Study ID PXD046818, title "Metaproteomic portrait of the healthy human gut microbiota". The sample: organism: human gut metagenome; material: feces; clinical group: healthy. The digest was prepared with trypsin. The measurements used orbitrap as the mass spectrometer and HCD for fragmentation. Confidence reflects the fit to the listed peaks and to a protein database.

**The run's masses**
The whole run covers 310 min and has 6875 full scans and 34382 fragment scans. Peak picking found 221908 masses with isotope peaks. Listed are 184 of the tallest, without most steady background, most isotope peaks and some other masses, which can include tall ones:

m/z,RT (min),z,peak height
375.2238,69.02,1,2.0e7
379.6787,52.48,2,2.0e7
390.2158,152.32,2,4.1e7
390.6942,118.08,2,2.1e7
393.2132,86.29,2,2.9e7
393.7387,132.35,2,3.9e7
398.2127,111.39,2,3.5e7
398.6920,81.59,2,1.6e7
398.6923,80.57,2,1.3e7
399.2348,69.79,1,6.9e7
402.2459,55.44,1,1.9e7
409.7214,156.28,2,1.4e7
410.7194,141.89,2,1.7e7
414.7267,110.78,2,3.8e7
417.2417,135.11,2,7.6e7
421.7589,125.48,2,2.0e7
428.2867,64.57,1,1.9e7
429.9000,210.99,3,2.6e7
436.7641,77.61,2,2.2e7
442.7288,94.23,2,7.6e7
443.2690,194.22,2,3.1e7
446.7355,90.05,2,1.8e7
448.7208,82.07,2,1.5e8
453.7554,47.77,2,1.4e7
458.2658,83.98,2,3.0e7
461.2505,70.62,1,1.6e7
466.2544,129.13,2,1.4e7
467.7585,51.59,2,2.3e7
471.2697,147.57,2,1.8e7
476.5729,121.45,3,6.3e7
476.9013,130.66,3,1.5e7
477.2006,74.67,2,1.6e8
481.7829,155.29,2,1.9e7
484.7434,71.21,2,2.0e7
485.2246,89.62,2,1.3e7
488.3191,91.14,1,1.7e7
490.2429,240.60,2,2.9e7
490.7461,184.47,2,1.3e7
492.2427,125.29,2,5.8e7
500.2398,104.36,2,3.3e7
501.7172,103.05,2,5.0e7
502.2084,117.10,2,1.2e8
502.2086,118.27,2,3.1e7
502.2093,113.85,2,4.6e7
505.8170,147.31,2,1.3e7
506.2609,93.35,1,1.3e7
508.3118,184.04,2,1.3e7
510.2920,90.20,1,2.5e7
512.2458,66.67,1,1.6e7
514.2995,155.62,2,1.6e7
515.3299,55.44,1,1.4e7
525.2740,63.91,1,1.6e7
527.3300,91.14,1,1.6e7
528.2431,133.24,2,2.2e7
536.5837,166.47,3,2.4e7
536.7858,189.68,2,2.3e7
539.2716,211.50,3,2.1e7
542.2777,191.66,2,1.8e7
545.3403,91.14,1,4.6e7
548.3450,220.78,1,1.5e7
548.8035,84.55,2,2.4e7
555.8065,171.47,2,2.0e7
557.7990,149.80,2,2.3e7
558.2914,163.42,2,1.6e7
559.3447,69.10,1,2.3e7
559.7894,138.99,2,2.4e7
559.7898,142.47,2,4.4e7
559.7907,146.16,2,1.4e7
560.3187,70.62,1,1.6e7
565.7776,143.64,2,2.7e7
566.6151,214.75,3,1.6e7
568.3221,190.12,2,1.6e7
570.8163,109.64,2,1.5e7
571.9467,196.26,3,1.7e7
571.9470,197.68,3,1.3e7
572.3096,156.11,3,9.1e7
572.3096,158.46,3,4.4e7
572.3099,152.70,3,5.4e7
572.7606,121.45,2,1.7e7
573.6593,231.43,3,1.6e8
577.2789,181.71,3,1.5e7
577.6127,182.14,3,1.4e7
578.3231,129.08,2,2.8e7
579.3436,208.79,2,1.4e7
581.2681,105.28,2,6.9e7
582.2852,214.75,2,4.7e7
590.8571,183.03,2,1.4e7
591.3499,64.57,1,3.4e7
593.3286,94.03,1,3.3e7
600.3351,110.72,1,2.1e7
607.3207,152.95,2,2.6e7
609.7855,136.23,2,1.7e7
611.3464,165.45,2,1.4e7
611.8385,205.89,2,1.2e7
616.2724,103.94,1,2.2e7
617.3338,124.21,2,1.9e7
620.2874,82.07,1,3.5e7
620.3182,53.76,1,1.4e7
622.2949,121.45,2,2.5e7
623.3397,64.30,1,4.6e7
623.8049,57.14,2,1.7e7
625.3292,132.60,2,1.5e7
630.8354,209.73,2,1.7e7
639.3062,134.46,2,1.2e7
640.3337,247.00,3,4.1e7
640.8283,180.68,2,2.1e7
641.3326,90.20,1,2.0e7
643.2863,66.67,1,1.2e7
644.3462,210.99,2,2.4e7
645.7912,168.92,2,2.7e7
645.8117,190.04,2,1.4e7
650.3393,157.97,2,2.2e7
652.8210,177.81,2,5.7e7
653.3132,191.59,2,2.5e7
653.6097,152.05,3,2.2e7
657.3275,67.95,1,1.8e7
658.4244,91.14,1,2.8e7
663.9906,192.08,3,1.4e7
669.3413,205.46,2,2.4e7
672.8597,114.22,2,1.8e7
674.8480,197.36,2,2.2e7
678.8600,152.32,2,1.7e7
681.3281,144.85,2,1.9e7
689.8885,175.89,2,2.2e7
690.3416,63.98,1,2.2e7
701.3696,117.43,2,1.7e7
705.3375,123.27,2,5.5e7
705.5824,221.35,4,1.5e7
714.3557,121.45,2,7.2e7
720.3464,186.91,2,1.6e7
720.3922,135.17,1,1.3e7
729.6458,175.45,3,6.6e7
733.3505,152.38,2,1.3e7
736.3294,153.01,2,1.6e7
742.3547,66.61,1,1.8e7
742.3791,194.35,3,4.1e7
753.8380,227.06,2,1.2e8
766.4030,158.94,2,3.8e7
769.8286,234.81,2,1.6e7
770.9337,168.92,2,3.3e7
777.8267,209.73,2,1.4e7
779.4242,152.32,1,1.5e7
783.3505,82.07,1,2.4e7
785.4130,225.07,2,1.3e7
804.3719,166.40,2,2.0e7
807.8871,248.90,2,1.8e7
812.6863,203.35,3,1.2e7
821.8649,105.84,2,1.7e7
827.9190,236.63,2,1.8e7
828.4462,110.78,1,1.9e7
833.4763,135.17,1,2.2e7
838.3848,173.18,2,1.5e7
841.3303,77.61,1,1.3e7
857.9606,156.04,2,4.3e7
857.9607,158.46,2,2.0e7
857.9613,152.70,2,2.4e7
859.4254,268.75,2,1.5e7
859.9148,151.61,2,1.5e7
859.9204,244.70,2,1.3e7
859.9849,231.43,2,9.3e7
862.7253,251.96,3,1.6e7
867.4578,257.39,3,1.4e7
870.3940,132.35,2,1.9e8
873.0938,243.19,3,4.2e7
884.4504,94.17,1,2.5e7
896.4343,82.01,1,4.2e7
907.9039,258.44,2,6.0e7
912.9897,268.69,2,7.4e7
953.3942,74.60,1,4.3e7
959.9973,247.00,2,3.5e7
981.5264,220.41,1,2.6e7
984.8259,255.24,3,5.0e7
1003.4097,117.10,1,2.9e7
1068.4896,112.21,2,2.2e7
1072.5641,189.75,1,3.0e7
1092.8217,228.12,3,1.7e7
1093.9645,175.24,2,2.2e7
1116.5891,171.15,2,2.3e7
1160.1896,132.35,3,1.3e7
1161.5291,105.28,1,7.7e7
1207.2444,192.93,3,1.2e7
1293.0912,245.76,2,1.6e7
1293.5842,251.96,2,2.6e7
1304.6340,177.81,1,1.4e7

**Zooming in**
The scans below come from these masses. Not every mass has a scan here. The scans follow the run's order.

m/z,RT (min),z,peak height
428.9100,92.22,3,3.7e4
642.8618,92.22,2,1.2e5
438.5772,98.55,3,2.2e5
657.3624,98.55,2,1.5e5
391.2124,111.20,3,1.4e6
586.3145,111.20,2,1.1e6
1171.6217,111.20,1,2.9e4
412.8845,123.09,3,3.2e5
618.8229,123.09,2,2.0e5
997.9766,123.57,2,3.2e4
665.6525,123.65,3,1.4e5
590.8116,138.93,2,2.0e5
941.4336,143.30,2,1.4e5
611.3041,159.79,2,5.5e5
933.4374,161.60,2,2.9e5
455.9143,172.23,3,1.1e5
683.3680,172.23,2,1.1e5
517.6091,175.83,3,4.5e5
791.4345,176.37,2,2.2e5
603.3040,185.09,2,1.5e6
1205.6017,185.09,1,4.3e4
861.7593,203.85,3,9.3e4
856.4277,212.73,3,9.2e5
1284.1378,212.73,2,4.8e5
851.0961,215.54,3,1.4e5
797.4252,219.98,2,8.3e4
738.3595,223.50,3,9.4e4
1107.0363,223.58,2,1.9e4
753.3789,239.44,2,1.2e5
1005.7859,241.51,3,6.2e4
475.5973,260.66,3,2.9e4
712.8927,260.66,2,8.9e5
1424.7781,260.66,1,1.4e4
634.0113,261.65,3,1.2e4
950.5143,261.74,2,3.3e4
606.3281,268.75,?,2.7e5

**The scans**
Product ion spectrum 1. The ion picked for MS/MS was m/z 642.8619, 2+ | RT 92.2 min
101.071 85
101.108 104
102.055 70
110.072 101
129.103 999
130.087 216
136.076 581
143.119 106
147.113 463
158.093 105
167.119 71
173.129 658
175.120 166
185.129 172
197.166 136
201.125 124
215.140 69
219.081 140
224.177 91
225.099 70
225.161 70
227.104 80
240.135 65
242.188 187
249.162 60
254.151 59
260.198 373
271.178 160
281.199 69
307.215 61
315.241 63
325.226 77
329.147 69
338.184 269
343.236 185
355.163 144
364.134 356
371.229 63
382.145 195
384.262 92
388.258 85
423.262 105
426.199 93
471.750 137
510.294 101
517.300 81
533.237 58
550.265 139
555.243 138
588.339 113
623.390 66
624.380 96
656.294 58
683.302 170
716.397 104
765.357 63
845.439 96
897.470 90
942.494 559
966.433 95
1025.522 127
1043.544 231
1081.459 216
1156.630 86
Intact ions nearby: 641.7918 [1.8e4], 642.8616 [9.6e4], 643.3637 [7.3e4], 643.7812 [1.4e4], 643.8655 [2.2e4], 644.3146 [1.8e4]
Suggested sequence: KLTPEQAEQIK 99%
Fragment matches:
y1-18	129.103
y8	942.494
y1	147.113
y2	260.198
y9	1043.544
y1-17	130.087
b2	242.188
b3	343.236
internal PEQAEQ	683.302
internal PEQ	355.163
internal PEQAE	555.243
y8^2	471.750
b9	1025.522
y5	588.339
b4-17	423.262
a1	101.108
y6	716.397
y7	845.439
internal PEQA	426.199
b2-18	224.177
b8	897.470
y10	1156.630
imm(Q)	101.071
y3	388.258
y4	517.300
b3-18	325.226
b2-17	225.161
imm(E)	102.055
internal EQA	329.147
y3-17	371.229
a3	315.241

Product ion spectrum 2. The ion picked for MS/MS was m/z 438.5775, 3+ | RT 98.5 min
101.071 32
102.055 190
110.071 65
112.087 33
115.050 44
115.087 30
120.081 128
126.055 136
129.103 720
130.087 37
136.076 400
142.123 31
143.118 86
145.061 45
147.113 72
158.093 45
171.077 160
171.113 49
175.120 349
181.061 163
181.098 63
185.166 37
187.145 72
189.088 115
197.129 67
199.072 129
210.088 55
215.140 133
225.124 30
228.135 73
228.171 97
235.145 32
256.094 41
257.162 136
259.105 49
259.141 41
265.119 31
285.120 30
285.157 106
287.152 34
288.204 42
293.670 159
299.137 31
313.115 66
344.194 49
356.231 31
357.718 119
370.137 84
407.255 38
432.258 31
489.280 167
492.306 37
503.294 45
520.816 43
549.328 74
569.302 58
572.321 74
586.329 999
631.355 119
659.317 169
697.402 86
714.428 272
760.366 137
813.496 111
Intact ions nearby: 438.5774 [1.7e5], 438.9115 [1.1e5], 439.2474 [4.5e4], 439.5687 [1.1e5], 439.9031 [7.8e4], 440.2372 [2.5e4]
Suggested sequence: ESGGGLVKPGGSLR 99%
Fragment matches:
y6	586.329
y1	175.120
y7	714.428
a1	102.055
y5	489.280
y6^2	293.670
b2-18	199.072
y7^2	357.718
a2	189.088
y8	813.496
y6-17^2	285.157
internal VK	228.171
y7-17	697.402
internal GL-28	143.118
b5-18	370.137
y12^2	549.328
internal GGL	228.135
b4-18	313.115
y6-17	569.302
internal SGGG	259.105
internal GL	171.113
internal SG	145.061
y1-17	158.093
internal GG	115.050
y11^2	520.816
y2	288.204
b3-18	256.094
y8^2	407.255
y10^2	492.306
imm(R-17)	112.087
internal PGGS	299.137
y4	432.258

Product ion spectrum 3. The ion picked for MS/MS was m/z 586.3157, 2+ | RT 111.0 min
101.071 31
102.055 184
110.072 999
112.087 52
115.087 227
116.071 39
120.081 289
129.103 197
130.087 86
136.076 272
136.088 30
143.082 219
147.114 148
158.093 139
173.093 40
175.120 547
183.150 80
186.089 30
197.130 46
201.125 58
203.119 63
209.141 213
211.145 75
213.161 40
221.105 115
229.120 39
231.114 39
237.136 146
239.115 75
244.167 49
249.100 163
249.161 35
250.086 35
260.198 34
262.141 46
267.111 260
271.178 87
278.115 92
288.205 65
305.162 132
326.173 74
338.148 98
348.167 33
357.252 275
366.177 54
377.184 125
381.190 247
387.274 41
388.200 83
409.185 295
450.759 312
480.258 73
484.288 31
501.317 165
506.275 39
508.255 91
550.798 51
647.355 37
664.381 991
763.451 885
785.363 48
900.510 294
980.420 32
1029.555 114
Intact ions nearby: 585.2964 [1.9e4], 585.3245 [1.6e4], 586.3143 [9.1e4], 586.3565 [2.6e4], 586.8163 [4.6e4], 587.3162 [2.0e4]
Suggested sequence: AAEHVYNVLR 99%
Fragment matches:
imm(H)	110.072
y5	664.381
y6	763.451
y1	175.120
y7^2	450.759
b4	409.185
y7	900.510
imm(Y)	136.076
internal EH	267.111
a4	381.190
a2	115.087
b2	143.082
internal HV-28	209.141
imm(E)	102.055
y4	501.317
internal EH-18	249.100
internal HV	237.136
y1-17	158.093
internal VYN	377.184
y8	1029.555
internal AEH	338.148
internal YN	278.115
b5	508.255
y2-17	271.178
internal EH-28	239.115
a5	480.258
y2	288.205
internal EHV	366.177
imm(R-17)	112.087
y9^2	550.798
b7	785.363
y3	387.274
internal VL	213.161
y8-18^2	506.275
y5-17	647.355
internal EHV-18	348.167
y4-17	484.288

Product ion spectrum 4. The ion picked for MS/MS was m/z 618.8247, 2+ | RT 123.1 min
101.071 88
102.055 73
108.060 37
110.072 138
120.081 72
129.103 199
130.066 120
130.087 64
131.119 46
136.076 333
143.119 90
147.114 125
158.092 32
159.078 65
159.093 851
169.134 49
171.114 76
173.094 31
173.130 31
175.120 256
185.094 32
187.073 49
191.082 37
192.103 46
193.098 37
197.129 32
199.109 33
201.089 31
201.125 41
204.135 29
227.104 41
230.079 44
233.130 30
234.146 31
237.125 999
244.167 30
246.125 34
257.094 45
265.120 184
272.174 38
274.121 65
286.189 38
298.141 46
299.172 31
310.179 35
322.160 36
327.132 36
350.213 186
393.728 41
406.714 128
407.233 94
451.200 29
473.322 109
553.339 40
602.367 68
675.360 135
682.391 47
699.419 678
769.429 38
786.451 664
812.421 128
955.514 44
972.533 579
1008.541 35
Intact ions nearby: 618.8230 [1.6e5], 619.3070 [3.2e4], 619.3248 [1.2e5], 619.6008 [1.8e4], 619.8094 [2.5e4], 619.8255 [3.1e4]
Suggested sequence: TYWSPEAVKR 99%
Fragment matches:
a2	237.125
imm(W)	159.093
y6	699.419
y7	786.451
y8	972.533
imm(Y)	136.076
y1	175.120
y6^2	350.213
b2	265.120
y4	473.322
internal AV-28	143.119
internal AV	171.114
imm(E)	102.055
y5	602.367
internal WS	274.121
y6-17	682.391
internal PEA	298.141
y8-17	955.514
y7^2	393.728
internal PE	227.104
y7-17	769.429
y2-17	286.189
internal WS-28	246.125
internal PE-28	199.109
internal SP	185.094
y1-17	158.092
internal EA-28	173.094
internal EA	201.089
b3	451.200

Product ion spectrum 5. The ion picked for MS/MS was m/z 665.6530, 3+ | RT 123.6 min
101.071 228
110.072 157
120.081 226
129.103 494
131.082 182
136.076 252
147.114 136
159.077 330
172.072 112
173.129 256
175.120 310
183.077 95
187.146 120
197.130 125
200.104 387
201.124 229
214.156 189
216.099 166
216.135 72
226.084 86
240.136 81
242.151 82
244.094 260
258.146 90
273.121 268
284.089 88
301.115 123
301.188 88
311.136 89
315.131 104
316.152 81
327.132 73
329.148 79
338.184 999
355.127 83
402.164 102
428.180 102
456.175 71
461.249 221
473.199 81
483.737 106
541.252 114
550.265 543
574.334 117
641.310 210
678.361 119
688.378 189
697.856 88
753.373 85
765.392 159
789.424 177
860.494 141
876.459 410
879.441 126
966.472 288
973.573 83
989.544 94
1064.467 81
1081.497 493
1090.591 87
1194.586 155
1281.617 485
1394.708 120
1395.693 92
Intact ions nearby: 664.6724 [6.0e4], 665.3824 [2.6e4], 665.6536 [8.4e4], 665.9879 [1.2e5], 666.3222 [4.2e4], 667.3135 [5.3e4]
Suggested sequence: TGNEAQISIDSNSKPDYR 99%
Fragment matches:
y2	338.184
y4	550.265
y9	1081.497
y11	1281.617
internal AQ	200.104
b2	159.077
y1	175.120
y8	966.472
b3	273.121
internal NE	244.094
internal IS-28	173.129
imm(Y)	136.076
internal IS	201.124
imm(Q)	101.071
y11^2	641.310
internal QI-28	214.156
a2	131.082
internal NE-28	216.099
y6	765.392
y10	1194.586
y7	879.441
internal GNE	301.115
y12	1394.708
y5	678.361
y9^2	541.252
internal GN	172.072
y8^2	483.737
internal NEA	315.131
b4	402.164
internal EAQ-18	311.136
y12^2	697.856
internal NE-18	226.084
y13-17^2	753.373
internal QI	242.151
internal SID	316.152
b5	473.199
y9-17	1064.467
internal EAQ	329.148
internal SK	216.135
b5-17	456.175

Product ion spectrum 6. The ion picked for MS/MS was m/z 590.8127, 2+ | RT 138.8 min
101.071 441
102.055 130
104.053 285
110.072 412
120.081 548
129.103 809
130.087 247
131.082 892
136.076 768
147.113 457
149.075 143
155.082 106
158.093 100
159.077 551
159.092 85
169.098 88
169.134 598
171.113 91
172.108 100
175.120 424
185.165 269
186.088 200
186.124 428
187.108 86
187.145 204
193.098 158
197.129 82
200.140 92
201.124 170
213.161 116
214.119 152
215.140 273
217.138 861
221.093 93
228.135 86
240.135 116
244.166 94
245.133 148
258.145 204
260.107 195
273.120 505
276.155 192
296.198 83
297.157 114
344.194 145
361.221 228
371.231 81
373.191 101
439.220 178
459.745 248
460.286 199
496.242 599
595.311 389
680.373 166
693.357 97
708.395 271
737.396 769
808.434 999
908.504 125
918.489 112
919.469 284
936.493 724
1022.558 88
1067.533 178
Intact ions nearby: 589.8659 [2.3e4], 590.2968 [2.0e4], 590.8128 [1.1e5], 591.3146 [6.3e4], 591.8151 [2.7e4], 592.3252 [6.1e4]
Suggested sequence: IMQAGGYVSVR 99%
Fragment matches:
y8	808.434
a2	217.138
y7	737.396
imm(Y)	136.076
y9	936.493
imm(Q)	101.071
y1	175.120
imm(M)	104.053
y9-17	919.469
y9-18^2	459.745
y3	361.221
internal AGG	186.088
y4	460.286
y10	1067.533
y6	680.373
b2	245.133
y3-17	344.194
y9-18	918.489
b3	373.191
y1-17	158.093

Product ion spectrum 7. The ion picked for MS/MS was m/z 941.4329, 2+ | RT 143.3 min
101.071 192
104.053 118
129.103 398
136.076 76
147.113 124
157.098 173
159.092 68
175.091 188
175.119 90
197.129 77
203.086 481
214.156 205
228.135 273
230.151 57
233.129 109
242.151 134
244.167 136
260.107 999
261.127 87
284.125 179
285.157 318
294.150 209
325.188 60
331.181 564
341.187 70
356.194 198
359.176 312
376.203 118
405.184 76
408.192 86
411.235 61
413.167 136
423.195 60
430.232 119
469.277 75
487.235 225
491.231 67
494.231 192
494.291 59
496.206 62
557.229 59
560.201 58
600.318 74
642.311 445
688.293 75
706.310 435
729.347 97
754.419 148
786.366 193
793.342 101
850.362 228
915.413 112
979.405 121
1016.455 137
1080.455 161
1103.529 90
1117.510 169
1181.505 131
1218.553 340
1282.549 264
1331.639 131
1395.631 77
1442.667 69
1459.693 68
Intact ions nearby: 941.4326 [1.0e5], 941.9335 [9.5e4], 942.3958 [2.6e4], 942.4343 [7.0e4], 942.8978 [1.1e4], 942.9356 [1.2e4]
Suggested sequence: MAGVQITTTEGSPDAEM(ox)K 99%
Fragment matches:
b3	260.107
a4	331.181
b2	203.086
y6-64	642.311
y6	706.310
y1-18	129.103
y12-64	1218.553
internal GVQ	285.157
b4	359.176
internal VQ	228.135
y12	1282.549
y8	850.362
b5	487.235
y2	294.150
internal QI-28	214.156
internal AGVQ	356.194
y8-64	786.366
imm(Q)	101.071
y4	494.231
a2	175.091
internal PDA	284.125
internal GV	157.098
y11-64	1117.510
y10	1080.455
y10-64	1016.455
internal PDAE	413.167
internal QI	242.151
y11	1181.505
y13-64	1331.639
y1	147.113
y9	979.405
y4-64	430.232
imm(M)	104.053
y9-64	915.413
y7	793.342
y7-64	729.347
y13	1395.631
y3-18	405.184
y6-18	688.293
b6	600.318
y14-64	1459.693
y3	423.195
internal PDAEM(ox)	560.201
y2-64	230.151

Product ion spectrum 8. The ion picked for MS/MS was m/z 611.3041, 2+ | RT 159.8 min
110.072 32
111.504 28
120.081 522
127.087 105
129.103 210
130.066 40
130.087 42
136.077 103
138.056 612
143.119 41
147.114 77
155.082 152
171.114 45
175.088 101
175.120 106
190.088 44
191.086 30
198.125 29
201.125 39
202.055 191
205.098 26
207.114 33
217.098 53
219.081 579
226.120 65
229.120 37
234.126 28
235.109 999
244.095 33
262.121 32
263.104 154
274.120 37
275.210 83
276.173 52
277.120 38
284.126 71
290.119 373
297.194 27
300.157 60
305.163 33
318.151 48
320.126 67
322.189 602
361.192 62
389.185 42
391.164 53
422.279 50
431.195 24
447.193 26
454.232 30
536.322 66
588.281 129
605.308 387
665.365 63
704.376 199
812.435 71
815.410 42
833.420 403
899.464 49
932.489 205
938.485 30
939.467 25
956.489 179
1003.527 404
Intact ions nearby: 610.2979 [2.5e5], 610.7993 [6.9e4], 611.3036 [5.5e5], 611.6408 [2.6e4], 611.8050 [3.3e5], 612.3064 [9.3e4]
Suggested sequence: AM(ox)AVEVPADFR 99%
Fragment matches:
y2	322.189
b2	219.081
imm(F)	120.081
y9	1003.527
y7	833.420
y5	605.308
b3	290.119
y8	932.489
y6	704.376
b2-64	155.082
y5-17	588.281
y1	175.120
internal PAD	284.126
b3-64	226.120
a4	361.192
internal AVE	300.157
internal M(ox)AV	318.151
internal AV	171.114
b4	389.185
y7-18	815.410
internal AV-28	143.119
internal VE-28	201.125
internal VE	229.120
y2-17	305.163
a3	262.121
b5-64	454.232
a2	191.086
internal M(ox)AVE	447.193
internal PADF	431.195
Apparently also in the isolation window: DFGSFENFKK, charge 2, m/z 609.80; its peaks: y1 147.114, b2 263.104, y2 275.210, b3 320.126, y3 422.279, y4 536.322, y5 665.365, y6 812.435, y7 899.464, y8 956.489

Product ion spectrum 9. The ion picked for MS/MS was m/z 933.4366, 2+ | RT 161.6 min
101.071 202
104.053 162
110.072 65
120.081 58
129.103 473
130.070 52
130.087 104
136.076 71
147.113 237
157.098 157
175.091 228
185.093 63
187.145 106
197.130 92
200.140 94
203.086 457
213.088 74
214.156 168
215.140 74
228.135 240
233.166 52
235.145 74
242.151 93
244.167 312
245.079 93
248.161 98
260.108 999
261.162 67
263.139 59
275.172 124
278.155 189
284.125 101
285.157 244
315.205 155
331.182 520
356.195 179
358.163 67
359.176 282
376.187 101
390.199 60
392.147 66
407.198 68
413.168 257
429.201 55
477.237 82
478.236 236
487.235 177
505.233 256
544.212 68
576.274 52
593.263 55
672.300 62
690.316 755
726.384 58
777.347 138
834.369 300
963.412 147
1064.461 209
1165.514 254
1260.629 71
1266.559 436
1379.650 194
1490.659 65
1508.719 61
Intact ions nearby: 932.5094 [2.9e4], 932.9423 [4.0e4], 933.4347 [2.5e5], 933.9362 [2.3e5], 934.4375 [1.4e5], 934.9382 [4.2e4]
Compared with scan 7, the neutral mass is about 15.99 Da lighter. The peaks in common include scan 7's b2, b3, b4, b5 and y1. Moved by the same mass: scan 7's y2 to 278.155, y3 to 407.198, y4 to 478.236, y6 to 690.316, y7 to 777.347.
Suggested sequence: MAGVQITTTEGSPDAEMK 99%
Fragment matches:
b3	260.108
y6	690.316
a4	331.182
y1-18	129.103
b2	203.086
y12	1266.559
y8	834.369
b4	359.176
internal PDAE	413.168
y11	1165.514
internal GVQ	285.157
internal VQ	228.135
y1	147.113
y4	478.236
a2	175.091
y10	1064.461
imm(Q)	101.071
y13	1379.650
y2	278.155
internal AGVQ	356.195
b5	487.235
internal QI-28	214.156
imm(M)	104.053
internal GV	157.098
y9	963.412
y7	777.347
internal IT-28	187.145
y1-17	130.087
internal PDA	284.125
internal VQ-28	200.140
internal QI	242.151
internal IT-18	197.130
internal PD	213.088
internal IT	215.140
y3	407.198
internal PDAEM	544.212
internal SP	185.093
y6-18	672.300
y5	593.263

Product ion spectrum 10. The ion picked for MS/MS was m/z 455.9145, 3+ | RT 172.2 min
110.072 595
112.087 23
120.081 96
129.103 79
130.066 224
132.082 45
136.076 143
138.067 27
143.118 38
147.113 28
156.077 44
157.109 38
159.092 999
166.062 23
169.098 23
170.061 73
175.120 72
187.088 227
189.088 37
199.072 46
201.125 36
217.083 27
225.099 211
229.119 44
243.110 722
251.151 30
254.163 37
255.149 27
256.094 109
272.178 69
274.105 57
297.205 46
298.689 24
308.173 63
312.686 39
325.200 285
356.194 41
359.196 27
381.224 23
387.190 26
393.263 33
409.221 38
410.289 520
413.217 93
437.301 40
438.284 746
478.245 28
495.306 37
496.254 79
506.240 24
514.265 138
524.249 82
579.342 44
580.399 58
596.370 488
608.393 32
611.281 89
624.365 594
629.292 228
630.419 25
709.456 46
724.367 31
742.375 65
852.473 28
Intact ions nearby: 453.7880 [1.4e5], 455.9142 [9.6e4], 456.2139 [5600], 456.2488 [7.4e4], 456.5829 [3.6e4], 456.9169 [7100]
Suggested sequence: RPAIWIDTGIHS 99%
Fragment matches:
imm(W)	159.092
b4	438.284
y2	243.110
imm(H)	110.072
b5	624.365
a4	410.289
a5	596.370
b3	325.200
y6	629.292
y2-18	225.099
y5	514.265
internal DTG-18	256.094
y4	413.217
y6-18	611.281
y5-18	496.254
y7	742.375
b3-17	308.173
internal DTG	274.105
a3	297.205
internal DT-18	199.072
internal ID	229.119
y3	356.194
b5^2	312.686
internal TGIH	409.221
internal DT-28	189.088
b2	254.163
internal ID-28	201.125
y7-18	724.367
internal IH	251.151
b7	852.473
internal DT	217.083
internal IDTG	387.190
imm(R-17)	112.087
internal PA	169.098

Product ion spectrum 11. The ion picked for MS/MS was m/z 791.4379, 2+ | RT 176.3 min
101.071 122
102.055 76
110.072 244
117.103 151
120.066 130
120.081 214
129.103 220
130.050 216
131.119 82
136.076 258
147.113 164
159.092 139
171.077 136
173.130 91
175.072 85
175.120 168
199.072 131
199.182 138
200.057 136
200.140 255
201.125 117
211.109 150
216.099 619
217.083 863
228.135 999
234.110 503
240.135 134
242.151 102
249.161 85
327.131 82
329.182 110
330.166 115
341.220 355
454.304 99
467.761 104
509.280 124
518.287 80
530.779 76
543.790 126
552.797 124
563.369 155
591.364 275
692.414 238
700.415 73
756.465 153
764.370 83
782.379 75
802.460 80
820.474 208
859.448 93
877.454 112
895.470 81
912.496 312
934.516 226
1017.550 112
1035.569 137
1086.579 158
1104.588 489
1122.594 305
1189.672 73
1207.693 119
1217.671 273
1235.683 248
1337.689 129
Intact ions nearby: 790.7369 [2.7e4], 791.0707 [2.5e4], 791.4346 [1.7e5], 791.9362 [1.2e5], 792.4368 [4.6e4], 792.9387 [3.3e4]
Suggested sequence: VQLLHTQNTSLINT 99%
Fragment matches:
b2	228.135
y2-17	217.083
y2-18	216.099
y2	234.110
b10-18	1104.588
b3	341.220
b10	1122.594
b5	591.364
b11-18	1217.671
a2	200.140
b11	1235.683
imm(H)	110.072
b6	692.414
b8	934.516
b7	820.474
a5	563.369
b2-17	211.109
b9	1035.569
y1	120.066
b9-18^2	509.280
b10-18^2	552.797
imm(Q)	101.071
a11	1207.693
internal SL	201.125
y3-17	330.166
b9-18	1017.550
y3-18	329.182
b8^2	467.761
internal QL	242.151
b4	454.304
internal SL-28	173.130
b9^2	518.287
b7-18	802.460
y1-18	102.055

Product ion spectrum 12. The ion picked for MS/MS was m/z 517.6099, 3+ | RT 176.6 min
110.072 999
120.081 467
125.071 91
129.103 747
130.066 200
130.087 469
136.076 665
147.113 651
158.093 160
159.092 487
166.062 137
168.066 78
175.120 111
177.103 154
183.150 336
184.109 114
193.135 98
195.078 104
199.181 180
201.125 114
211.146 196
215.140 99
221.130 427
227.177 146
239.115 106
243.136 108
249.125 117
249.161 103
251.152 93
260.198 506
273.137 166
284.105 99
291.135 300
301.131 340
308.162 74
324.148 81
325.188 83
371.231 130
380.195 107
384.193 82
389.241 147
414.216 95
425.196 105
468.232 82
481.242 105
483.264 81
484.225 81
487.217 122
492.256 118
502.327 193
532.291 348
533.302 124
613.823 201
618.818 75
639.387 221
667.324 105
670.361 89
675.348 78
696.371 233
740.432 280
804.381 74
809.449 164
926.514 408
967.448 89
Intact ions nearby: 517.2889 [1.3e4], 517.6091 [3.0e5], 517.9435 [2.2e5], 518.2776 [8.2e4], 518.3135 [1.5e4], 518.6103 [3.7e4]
Suggested sequence: NPLYHWTHLELK 99%
Fragment matches:
imm(H)	110.072
y1-18	129.103
imm(Y)	136.076
y1	147.113
y2	260.198
imm(W)	159.092
y1-17	130.087
y7	926.514
y8^2	532.291
internal YH	301.131
internal PL-28	183.150
y6	740.432
y5	639.387
y9^2	613.823
internal PL	211.146
y4	502.327
internal YH-28	273.137
y3	389.241
y3-18	371.231
a2	184.109
internal LE	243.136
internal HLE	380.195
internal TH	239.115
internal THLE	481.242
internal HWT	425.196
b2-17	195.078
internal LE-28	215.140
internal LYH	414.216
internal HL	251.152
y10^2	670.361
b3	325.188
internal HW	324.148
b3-17	308.162

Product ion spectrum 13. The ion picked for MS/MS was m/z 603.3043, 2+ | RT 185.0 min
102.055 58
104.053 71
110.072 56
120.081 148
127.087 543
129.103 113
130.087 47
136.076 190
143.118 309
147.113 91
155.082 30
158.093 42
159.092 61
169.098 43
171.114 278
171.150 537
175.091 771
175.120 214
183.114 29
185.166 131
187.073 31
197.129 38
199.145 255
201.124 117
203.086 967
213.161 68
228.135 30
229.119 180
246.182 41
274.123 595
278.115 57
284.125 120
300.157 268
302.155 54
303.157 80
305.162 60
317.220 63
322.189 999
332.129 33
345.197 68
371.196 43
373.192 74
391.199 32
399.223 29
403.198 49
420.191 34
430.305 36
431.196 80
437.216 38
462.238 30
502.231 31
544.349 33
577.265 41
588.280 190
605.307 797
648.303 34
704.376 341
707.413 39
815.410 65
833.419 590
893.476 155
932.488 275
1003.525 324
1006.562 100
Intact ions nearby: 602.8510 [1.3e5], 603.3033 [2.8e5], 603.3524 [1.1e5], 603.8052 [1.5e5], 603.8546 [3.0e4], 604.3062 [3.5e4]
Against scan 8, the neutral mass is about 16.00 Da lighter. The peaks in common include that scan's y1, y2, y5, y6, y7, y8 and y9. Moved by the same mass: that scan's b2 to 203.086, b3 to 274.123, b4 to 373.192.
Suggested sequence: AMAVEVPADFR 99%
Fragment matches:
y2	322.189
b2	203.086
y5	605.307
a2	175.091
b3	274.123
y7	833.419
y6	704.376
y9	1003.525
internal AV-28	143.118
internal AV	171.114
y8	932.488
internal AVE	300.157
y1	175.120
y5-17	588.280
internal VE	229.119
imm(F)	120.081
internal PAD	284.125
internal VE-28	201.124
y5^2	303.157
internal MAVE	431.196
b4	373.192
imm(M)	104.053
a4	345.197
y7-18	815.410
y2-17	305.162
imm(E)	102.055
internal MAV	302.155
internal PA	169.098
y1-17	158.093
y3	437.216
internal VP	197.129
y3-17	420.191
internal AD	187.073
b5	502.231
internal AVEV	399.223

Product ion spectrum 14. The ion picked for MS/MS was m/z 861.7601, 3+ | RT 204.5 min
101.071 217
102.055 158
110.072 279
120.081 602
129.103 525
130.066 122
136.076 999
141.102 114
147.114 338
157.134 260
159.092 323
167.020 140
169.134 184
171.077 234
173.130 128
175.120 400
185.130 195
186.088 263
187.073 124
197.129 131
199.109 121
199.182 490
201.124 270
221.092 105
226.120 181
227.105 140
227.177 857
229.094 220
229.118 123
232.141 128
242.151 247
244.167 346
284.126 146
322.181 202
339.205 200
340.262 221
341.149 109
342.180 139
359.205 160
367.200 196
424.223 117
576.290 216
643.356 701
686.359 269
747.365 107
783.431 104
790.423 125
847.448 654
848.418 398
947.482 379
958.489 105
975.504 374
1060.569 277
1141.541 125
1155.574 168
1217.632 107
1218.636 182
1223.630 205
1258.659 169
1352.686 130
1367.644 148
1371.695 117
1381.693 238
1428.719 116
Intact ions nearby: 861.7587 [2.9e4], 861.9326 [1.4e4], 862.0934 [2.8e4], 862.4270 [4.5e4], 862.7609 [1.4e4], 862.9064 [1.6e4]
Suggested sequence: GQP(ox)GPVGPQGYTGP(ox)P(ox)GLQGFP(ox)GLQGR 35%
Fragment matches:
imm(Y)	136.076
y6	643.356
y8	847.448
imm(F)	120.081
y1	175.120
y9	975.504
y13^2	686.359
b2	186.088
imm(Q)	101.071
y6^2	322.181
internal P(ox)GPV	367.200
y12	1258.659
internal GP(ox)P(ox)	284.126
y2	232.141
y7	790.423
y13	1371.695
y8^2	424.223
y14	1428.719
internal GP(ox)P(ox)G	341.149
y9-17	958.489

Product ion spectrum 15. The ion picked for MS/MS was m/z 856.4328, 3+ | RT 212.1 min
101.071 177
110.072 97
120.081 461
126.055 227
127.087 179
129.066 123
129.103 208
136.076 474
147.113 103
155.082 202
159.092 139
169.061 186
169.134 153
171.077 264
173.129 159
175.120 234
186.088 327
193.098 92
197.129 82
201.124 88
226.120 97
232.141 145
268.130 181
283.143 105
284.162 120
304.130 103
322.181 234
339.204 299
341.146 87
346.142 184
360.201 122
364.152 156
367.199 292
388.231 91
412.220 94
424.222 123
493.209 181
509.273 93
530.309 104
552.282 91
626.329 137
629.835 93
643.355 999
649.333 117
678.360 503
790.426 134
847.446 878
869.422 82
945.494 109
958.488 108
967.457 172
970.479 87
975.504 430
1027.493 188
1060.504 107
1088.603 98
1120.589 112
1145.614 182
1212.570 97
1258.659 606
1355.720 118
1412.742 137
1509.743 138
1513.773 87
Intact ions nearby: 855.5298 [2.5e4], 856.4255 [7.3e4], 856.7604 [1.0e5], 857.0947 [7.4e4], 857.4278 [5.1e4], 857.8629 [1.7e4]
Suggested sequence: GQP(ox)GPVGPQGYTGPP(ox)GLQGFP(ox)GLQGR 60%; GQPGP(ox)VGPQGYTGPP(ox)GLQGFP(ox)GLQGR 10%
Positional isomers that this scan does not fully resolve.
Fragment matches for the leading candidate:
y6	643.355
y8	847.446
y12	1258.659
y13^2	678.360
imm(Y)	136.076
imm(F)	120.081
y9	975.504
b2	186.088
internal P(ox)GPV	367.199
internal P(ox)G	171.077
y1	175.120
y6^2	322.181
internal GP	155.082
b2-17	169.061
y11	1145.614
internal P(ox)GP	268.130
internal GP-28	127.087
imm(Q)	101.071
internal PV-28	169.134
y2	232.141
y6-17	626.329
y14	1412.742
y7	790.426
y8^2	424.222
y3	360.201
internal P(ox)GL	284.162
y13	1355.720
y9-17	958.488
internal GPQ	283.143
y5	530.309
internal PQ	226.120
b13	1212.570
internal P(ox)GLQ	412.220
y12^2	629.835
internal PP(ox)GLQ	509.273
b6	552.282
y15	1513.773
internal PV	197.129

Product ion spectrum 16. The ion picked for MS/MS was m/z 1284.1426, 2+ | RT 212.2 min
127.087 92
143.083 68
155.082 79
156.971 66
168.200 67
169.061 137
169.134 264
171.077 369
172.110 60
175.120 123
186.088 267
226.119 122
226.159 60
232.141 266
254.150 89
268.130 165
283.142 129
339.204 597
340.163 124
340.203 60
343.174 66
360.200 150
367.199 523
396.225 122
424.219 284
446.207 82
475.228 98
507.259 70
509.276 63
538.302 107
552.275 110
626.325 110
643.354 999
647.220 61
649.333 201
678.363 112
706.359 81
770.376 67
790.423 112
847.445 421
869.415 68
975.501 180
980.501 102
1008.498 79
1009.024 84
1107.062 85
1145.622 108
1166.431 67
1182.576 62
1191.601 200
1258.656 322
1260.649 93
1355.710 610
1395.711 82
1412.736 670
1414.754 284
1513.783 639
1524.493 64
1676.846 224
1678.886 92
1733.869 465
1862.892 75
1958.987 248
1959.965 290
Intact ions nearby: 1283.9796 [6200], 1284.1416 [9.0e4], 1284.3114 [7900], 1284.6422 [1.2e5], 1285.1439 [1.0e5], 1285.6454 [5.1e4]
Suggested sequence: GQPGP(ox)VGPQGYTGPP(ox)GLQGFP(ox)GLQGR 60%; GQP(ox)GPVGPQGYTGPP(ox)GLQGFP(ox)GLQGR 10%
Positional isomers that this scan does not fully resolve.
Fragment matches for the leading candidate:
y6	643.354
y14	1412.736
y15	1513.783
y13	1355.710
internal PGP(ox)V	367.199
y17	1733.869
y8	847.445
internal GP(ox)	171.077
y12	1258.656
internal PGP(ox)VG	424.219
b2	186.088
y2	232.141
y19	1958.987
y16	1676.846
y24^2	1191.601
y9	975.501
internal PGP(ox)	268.130
y3	360.200
b2-17	169.061
b3	283.142
b4	340.163
y1	175.120
internal QP	226.119
y13^2	678.363
y7	790.423
y6-17	626.325
b6	552.275
internal PG-28	127.087
internal VGP	254.150
internal PQGY	446.207
y14-17	1395.711
b8	706.359
internal PG	155.082
y20^2	1008.498
internal GP(ox)-28	143.083
y3-17	343.174
internal PP(ox)GLQ	509.276

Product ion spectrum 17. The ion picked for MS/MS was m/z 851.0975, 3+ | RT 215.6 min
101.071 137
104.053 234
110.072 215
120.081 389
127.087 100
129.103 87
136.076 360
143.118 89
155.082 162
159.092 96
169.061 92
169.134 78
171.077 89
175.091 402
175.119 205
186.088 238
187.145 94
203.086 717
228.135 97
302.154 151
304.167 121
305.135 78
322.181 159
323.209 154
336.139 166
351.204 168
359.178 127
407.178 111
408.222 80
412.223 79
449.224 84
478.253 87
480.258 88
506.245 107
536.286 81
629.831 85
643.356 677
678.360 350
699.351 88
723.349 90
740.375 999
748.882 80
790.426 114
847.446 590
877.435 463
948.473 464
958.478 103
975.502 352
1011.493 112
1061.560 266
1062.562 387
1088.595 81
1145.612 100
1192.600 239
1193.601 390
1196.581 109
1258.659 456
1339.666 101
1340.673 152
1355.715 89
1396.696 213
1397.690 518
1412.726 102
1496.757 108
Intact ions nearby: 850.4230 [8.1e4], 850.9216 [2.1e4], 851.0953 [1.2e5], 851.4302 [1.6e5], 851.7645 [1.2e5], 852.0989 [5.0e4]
Suggested sequence: GQPGPVGPQGYTGPP(ox)GLQGFP(ox)GLQGR 40%
Fragment matches:
y6	643.356
y8	847.446
y12	1258.659
imm(F)	120.081
imm(Y)	136.076
y9	975.502
y13^2	678.360
b2	186.088
y1	175.119
internal PGPV	351.204
y6^2	322.181
imm(Q)	101.071
y7	790.426
b13	1196.581
y15-17	1496.757
y9-17	958.478
y14	1412.726
y11	1145.612
b2-17	169.061
y13	1355.715
y12^2	629.831
b6	536.286
y10	1088.595
y15-17^2	748.882
internal P(ox)GLQ	412.223

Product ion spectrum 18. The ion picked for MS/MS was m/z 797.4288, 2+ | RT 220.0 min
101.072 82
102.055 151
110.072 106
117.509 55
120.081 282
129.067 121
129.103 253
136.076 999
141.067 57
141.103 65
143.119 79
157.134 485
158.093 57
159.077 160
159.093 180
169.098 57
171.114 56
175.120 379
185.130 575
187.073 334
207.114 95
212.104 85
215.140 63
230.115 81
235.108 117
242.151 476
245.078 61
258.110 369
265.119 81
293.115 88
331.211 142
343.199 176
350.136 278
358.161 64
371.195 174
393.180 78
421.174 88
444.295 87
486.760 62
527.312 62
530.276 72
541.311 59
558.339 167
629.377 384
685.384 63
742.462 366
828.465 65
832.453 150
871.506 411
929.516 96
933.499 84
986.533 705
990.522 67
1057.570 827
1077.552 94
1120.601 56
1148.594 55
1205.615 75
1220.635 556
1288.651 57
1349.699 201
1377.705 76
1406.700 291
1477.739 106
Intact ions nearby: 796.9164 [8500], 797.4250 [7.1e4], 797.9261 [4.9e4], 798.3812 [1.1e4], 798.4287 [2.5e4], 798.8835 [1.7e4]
Suggested sequence: RAWITGFTGSAGTAVV 90%
Fragment matches:
imm(F)	120.081
a14	1349.699
imm(W)	159.093
b7	832.453
b10	1077.552
b8	933.499
b14	1377.705
b12	1205.615
b10-18^2	530.276
b9	990.522
b6	685.384
b9-18^2	486.760
b4	527.312
b13-18	1288.651
a11	1120.601
b11	1148.594

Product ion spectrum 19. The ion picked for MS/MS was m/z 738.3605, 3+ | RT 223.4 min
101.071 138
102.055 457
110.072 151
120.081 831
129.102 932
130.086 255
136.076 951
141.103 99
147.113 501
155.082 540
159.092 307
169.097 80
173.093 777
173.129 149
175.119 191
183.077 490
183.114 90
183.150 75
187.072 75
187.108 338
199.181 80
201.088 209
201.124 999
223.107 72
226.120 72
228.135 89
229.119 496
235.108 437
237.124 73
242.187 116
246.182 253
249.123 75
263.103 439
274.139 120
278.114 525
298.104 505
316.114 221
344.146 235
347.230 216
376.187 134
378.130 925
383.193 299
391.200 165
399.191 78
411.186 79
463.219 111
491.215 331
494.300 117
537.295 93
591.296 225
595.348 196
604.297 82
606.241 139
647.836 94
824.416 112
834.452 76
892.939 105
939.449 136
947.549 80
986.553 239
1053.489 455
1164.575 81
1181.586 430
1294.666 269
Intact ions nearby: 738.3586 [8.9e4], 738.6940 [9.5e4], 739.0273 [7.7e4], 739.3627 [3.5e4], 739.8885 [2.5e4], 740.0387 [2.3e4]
Suggested sequence: EADIDFDIIKNDNDTFTVK 99%
Fragment matches:
y1-18	129.102
internal DFD	378.130
imm(F)	120.081
a2	173.093
b3-18	298.104
y1	147.113
b2-18	183.077
a1	102.055
y9	1053.489
y10	1181.586
internal DIDF	491.215
y11	1294.666
y1-17	130.086
y2	246.182
internal DID	344.146
y10^2	591.296
b3	316.114
y3	347.230
b2	201.088
y5	595.348
y8	939.449
internal IDF	376.187
y4	494.300
y7	824.416
y15^2	892.939
y11^2	647.836
b4-18	411.186

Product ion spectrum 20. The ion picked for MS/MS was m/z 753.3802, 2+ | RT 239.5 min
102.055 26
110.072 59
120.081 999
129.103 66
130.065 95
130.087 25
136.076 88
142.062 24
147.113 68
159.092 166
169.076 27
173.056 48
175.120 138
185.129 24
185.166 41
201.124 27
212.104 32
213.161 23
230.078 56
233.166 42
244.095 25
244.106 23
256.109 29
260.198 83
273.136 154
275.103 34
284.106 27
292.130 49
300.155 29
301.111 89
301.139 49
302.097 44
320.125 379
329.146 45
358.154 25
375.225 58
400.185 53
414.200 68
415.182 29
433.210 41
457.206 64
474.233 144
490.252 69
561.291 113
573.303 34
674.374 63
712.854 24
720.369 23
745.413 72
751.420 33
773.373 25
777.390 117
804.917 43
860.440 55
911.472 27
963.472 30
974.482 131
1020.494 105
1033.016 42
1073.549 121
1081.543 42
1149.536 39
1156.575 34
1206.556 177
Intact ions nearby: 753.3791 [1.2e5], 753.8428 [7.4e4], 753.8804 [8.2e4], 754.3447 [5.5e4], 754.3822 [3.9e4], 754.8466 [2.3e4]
Suggested sequence: DGFIVNDALADDLK 99%
Fragment matches:
imm(F)	120.081
b3	320.125
y9	974.482
y10	1073.549
y5	561.291
y2	260.198
y7	745.413
y4	490.252
y1	147.113
internal NDAL	414.200
y1-18	129.103
y6	674.374
y3	375.225
internal ND	230.078
y8	860.440
internal VNDA	400.185
a3	292.130
b2	173.056
internal VND	329.146
internal ADD	302.097
b4	433.210
internal IV-28	185.166
internal LADD	415.182
internal DAL	300.155
y1-17	130.087
internal AL	185.129
internal IV	213.161
Apparently also in the isolation window: NWGEGWGFVPSDR, charge 2, m/z 753.84; its peaks: y1 175.120, b3 358.154, y4 474.233, y5 573.303, y6 720.369, y7 777.390, y8 963.472, y9 1020.494, y10 1149.536, y11 1206.556

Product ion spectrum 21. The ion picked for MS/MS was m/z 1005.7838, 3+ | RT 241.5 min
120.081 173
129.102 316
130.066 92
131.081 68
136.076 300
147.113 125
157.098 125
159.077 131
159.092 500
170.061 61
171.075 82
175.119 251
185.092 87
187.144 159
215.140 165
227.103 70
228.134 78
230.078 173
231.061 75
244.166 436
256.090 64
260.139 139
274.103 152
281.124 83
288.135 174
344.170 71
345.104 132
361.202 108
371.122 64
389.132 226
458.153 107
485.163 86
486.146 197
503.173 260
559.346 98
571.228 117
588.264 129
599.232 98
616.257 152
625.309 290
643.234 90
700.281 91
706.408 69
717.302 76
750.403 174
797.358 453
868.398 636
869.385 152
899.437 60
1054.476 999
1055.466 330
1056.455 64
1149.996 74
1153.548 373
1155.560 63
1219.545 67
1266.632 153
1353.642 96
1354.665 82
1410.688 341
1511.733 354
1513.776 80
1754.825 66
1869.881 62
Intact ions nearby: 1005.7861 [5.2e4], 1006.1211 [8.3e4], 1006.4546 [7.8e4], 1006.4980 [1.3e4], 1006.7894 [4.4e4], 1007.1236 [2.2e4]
Suggested sequence: TGDDNITWENDDKTGSLVWAGDTYWR 99%
Fragment matches:
y8	1054.476
y7	868.398
imm(W)	159.092
y6	797.358
y9	1153.548
y13	1511.733
y12	1410.688
imm(Y)	136.076
y4	625.309
b5	503.173
y1	175.119
b4	389.132
b5-17	486.146
internal TW	288.135
internal DN	230.078
internal IT	215.140
internal IT-28	187.144
y10	1266.632
b6	616.257
b3	274.103
internal TW-28	260.139
internal DDN	345.104
b2	159.077
a6	588.264
y2	361.202
b6-17	599.232
y11	1353.642
b7-17	700.281
b5-18	485.163
internal NI	228.134
b7	717.302
internal DD	231.061
y2-17	344.170
a2	131.081
b4-18	371.122
b3-18	256.090
y16	1869.881

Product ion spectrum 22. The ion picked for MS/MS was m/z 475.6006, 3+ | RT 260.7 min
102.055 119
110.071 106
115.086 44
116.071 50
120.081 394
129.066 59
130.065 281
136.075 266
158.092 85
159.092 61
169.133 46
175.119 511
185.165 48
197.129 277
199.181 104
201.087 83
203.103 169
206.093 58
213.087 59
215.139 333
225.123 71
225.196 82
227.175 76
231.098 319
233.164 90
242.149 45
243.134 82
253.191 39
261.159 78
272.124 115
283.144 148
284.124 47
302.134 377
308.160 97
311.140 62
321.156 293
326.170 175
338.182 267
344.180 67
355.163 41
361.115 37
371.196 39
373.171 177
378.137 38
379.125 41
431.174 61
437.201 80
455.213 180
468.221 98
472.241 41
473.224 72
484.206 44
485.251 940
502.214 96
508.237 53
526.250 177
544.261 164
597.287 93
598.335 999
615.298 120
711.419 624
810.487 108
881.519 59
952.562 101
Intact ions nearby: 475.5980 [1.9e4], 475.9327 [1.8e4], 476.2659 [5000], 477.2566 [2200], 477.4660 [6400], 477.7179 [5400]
Suggested sequence: EITEAAVLLFYR 99%
Fragment matches:
y4	598.335
y3	485.251
y5	711.419
y1	175.119
imm(F)	120.081
internal TEA	302.134
a2	215.139
internal TE	231.098
y2-17	321.156
y2	338.182
imm(Y)	136.075
b4-18	455.213
internal TEAA	373.171
b5-18	526.250
b3-18	326.170
internal TE-28	203.103
b5	544.261
internal FY-28	283.144
b6	615.298
a1	102.055
internal EAA	272.124
y6	810.487
internal LL-28	199.181
y8	952.562
y3-17	468.221
b6-18	597.287
internal LF-28	233.164
y1-17	158.092
internal EA	201.087
b2	243.134
internal LF	261.159
internal LL	227.175
b4	473.224
b2-18	225.123
b3	344.180
internal FY	311.140
y7	881.519
internal TE-18	213.087
internal TEA-18	284.124
internal AAV	242.149

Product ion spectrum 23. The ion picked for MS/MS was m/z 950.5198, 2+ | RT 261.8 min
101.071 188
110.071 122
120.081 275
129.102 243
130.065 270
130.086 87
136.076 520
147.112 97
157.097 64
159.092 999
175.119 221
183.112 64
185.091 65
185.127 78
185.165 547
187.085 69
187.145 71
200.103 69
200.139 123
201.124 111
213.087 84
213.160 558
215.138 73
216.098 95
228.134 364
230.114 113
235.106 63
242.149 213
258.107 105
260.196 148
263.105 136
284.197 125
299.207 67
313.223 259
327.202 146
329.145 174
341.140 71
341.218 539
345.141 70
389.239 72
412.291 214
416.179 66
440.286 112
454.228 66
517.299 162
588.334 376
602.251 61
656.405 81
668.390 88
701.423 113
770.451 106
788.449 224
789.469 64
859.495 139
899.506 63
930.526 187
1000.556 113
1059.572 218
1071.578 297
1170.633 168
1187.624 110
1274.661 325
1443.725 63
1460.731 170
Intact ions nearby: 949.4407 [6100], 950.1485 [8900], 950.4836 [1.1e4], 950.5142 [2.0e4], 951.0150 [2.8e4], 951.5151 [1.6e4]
Suggested sequence: VLAGVWSQEAASIAQEIK 99%
Fragment matches:
imm(W)	159.092
b2	213.160
a2	185.165
b4	341.218
y5	588.334
internal AGV	228.134
y12	1274.661
a4	313.223
y1-18	129.102
y7	788.449
y10	1059.572
a5	412.291
internal LAG	242.149
imm(Q)	101.071
y9	930.526
internal QEA	329.145
y13	1460.731
y4	517.299
y2	260.196
y8	859.495
b3	284.197
internal AAS	230.114
y6	701.423
b5	440.286
internal SI	201.124
y11	1187.624
y7-18	770.451
internal QE	258.107
y1	147.112
internal SQ	216.098
y1-17	130.086
internal LA	185.127
y3	389.239
internal SQE	345.141
internal AQ	200.103
internal SQEA	416.179
internal GV	157.097
internal SI-18	183.112
y13-17	1443.725

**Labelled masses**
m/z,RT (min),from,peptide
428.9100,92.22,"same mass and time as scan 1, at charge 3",KLTPEQAEQIK
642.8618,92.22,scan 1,KLTPEQAEQIK
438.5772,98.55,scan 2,ESGGGLVKPGGSLR
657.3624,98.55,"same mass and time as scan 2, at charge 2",ESGGGLVKPGGSLR
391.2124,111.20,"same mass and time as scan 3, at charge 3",AAEHVYNVLR
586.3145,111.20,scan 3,AAEHVYNVLR
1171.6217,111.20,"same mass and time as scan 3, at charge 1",AAEHVYNVLR
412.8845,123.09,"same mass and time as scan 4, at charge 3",TYWSPEAVKR
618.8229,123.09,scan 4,TYWSPEAVKR
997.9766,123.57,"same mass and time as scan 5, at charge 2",TGNEAQISIDSNSKPDYR
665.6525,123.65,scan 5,TGNEAQISIDSNSKPDYR
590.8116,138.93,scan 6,IMQAGGYVSVR
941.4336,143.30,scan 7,MAGVQITTTEGSPDAEM(ox)K
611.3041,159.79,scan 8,AM(ox)AVEVPADFR
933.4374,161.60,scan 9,MAGVQITTTEGSPDAEMK
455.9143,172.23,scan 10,RPAIWIDTGIHS
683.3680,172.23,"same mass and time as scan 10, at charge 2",RPAIWIDTGIHS
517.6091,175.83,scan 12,NPLYHWTHLELK
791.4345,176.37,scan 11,VQLLHTQNTSLINT
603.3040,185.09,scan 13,AMAVEVPADFR
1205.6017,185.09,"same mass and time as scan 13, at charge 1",AMAVEVPADFR
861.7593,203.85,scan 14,GQP(ox)GPVGPQGYTGP(ox)P(ox)GLQGFP(ox)GLQGR (only a guess)
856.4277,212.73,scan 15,GQP(ox)GPVGPQGYTGPP(ox)GLQGFP(ox)GLQGR (uncertain)
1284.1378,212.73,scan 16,GQPGP(ox)VGPQGYTGPP(ox)GLQGFP(ox)GLQGR (uncertain)
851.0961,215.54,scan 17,GQPGPVGPQGYTGPP(ox)GLQGFP(ox)GLQGR (only a guess)
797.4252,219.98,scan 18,RAWITGFTGSAGTAVV
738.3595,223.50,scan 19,EADIDFDIIKNDNDTFTVK
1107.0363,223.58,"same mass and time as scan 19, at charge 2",EADIDFDIIKNDNDTFTVK
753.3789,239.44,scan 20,DGFIVNDALADDLK
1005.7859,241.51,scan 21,TGDDNITWENDDKTGSLVWAGDTYWR
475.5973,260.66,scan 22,EITEAAVLLFYR
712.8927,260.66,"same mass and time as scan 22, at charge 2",EITEAAVLLFYR
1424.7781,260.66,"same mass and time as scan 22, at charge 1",EITEAAVLLFYR
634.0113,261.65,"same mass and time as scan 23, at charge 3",VLAGVWSQEAASIAQEIK
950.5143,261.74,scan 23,VLAGVWSQEAASIAQEIK
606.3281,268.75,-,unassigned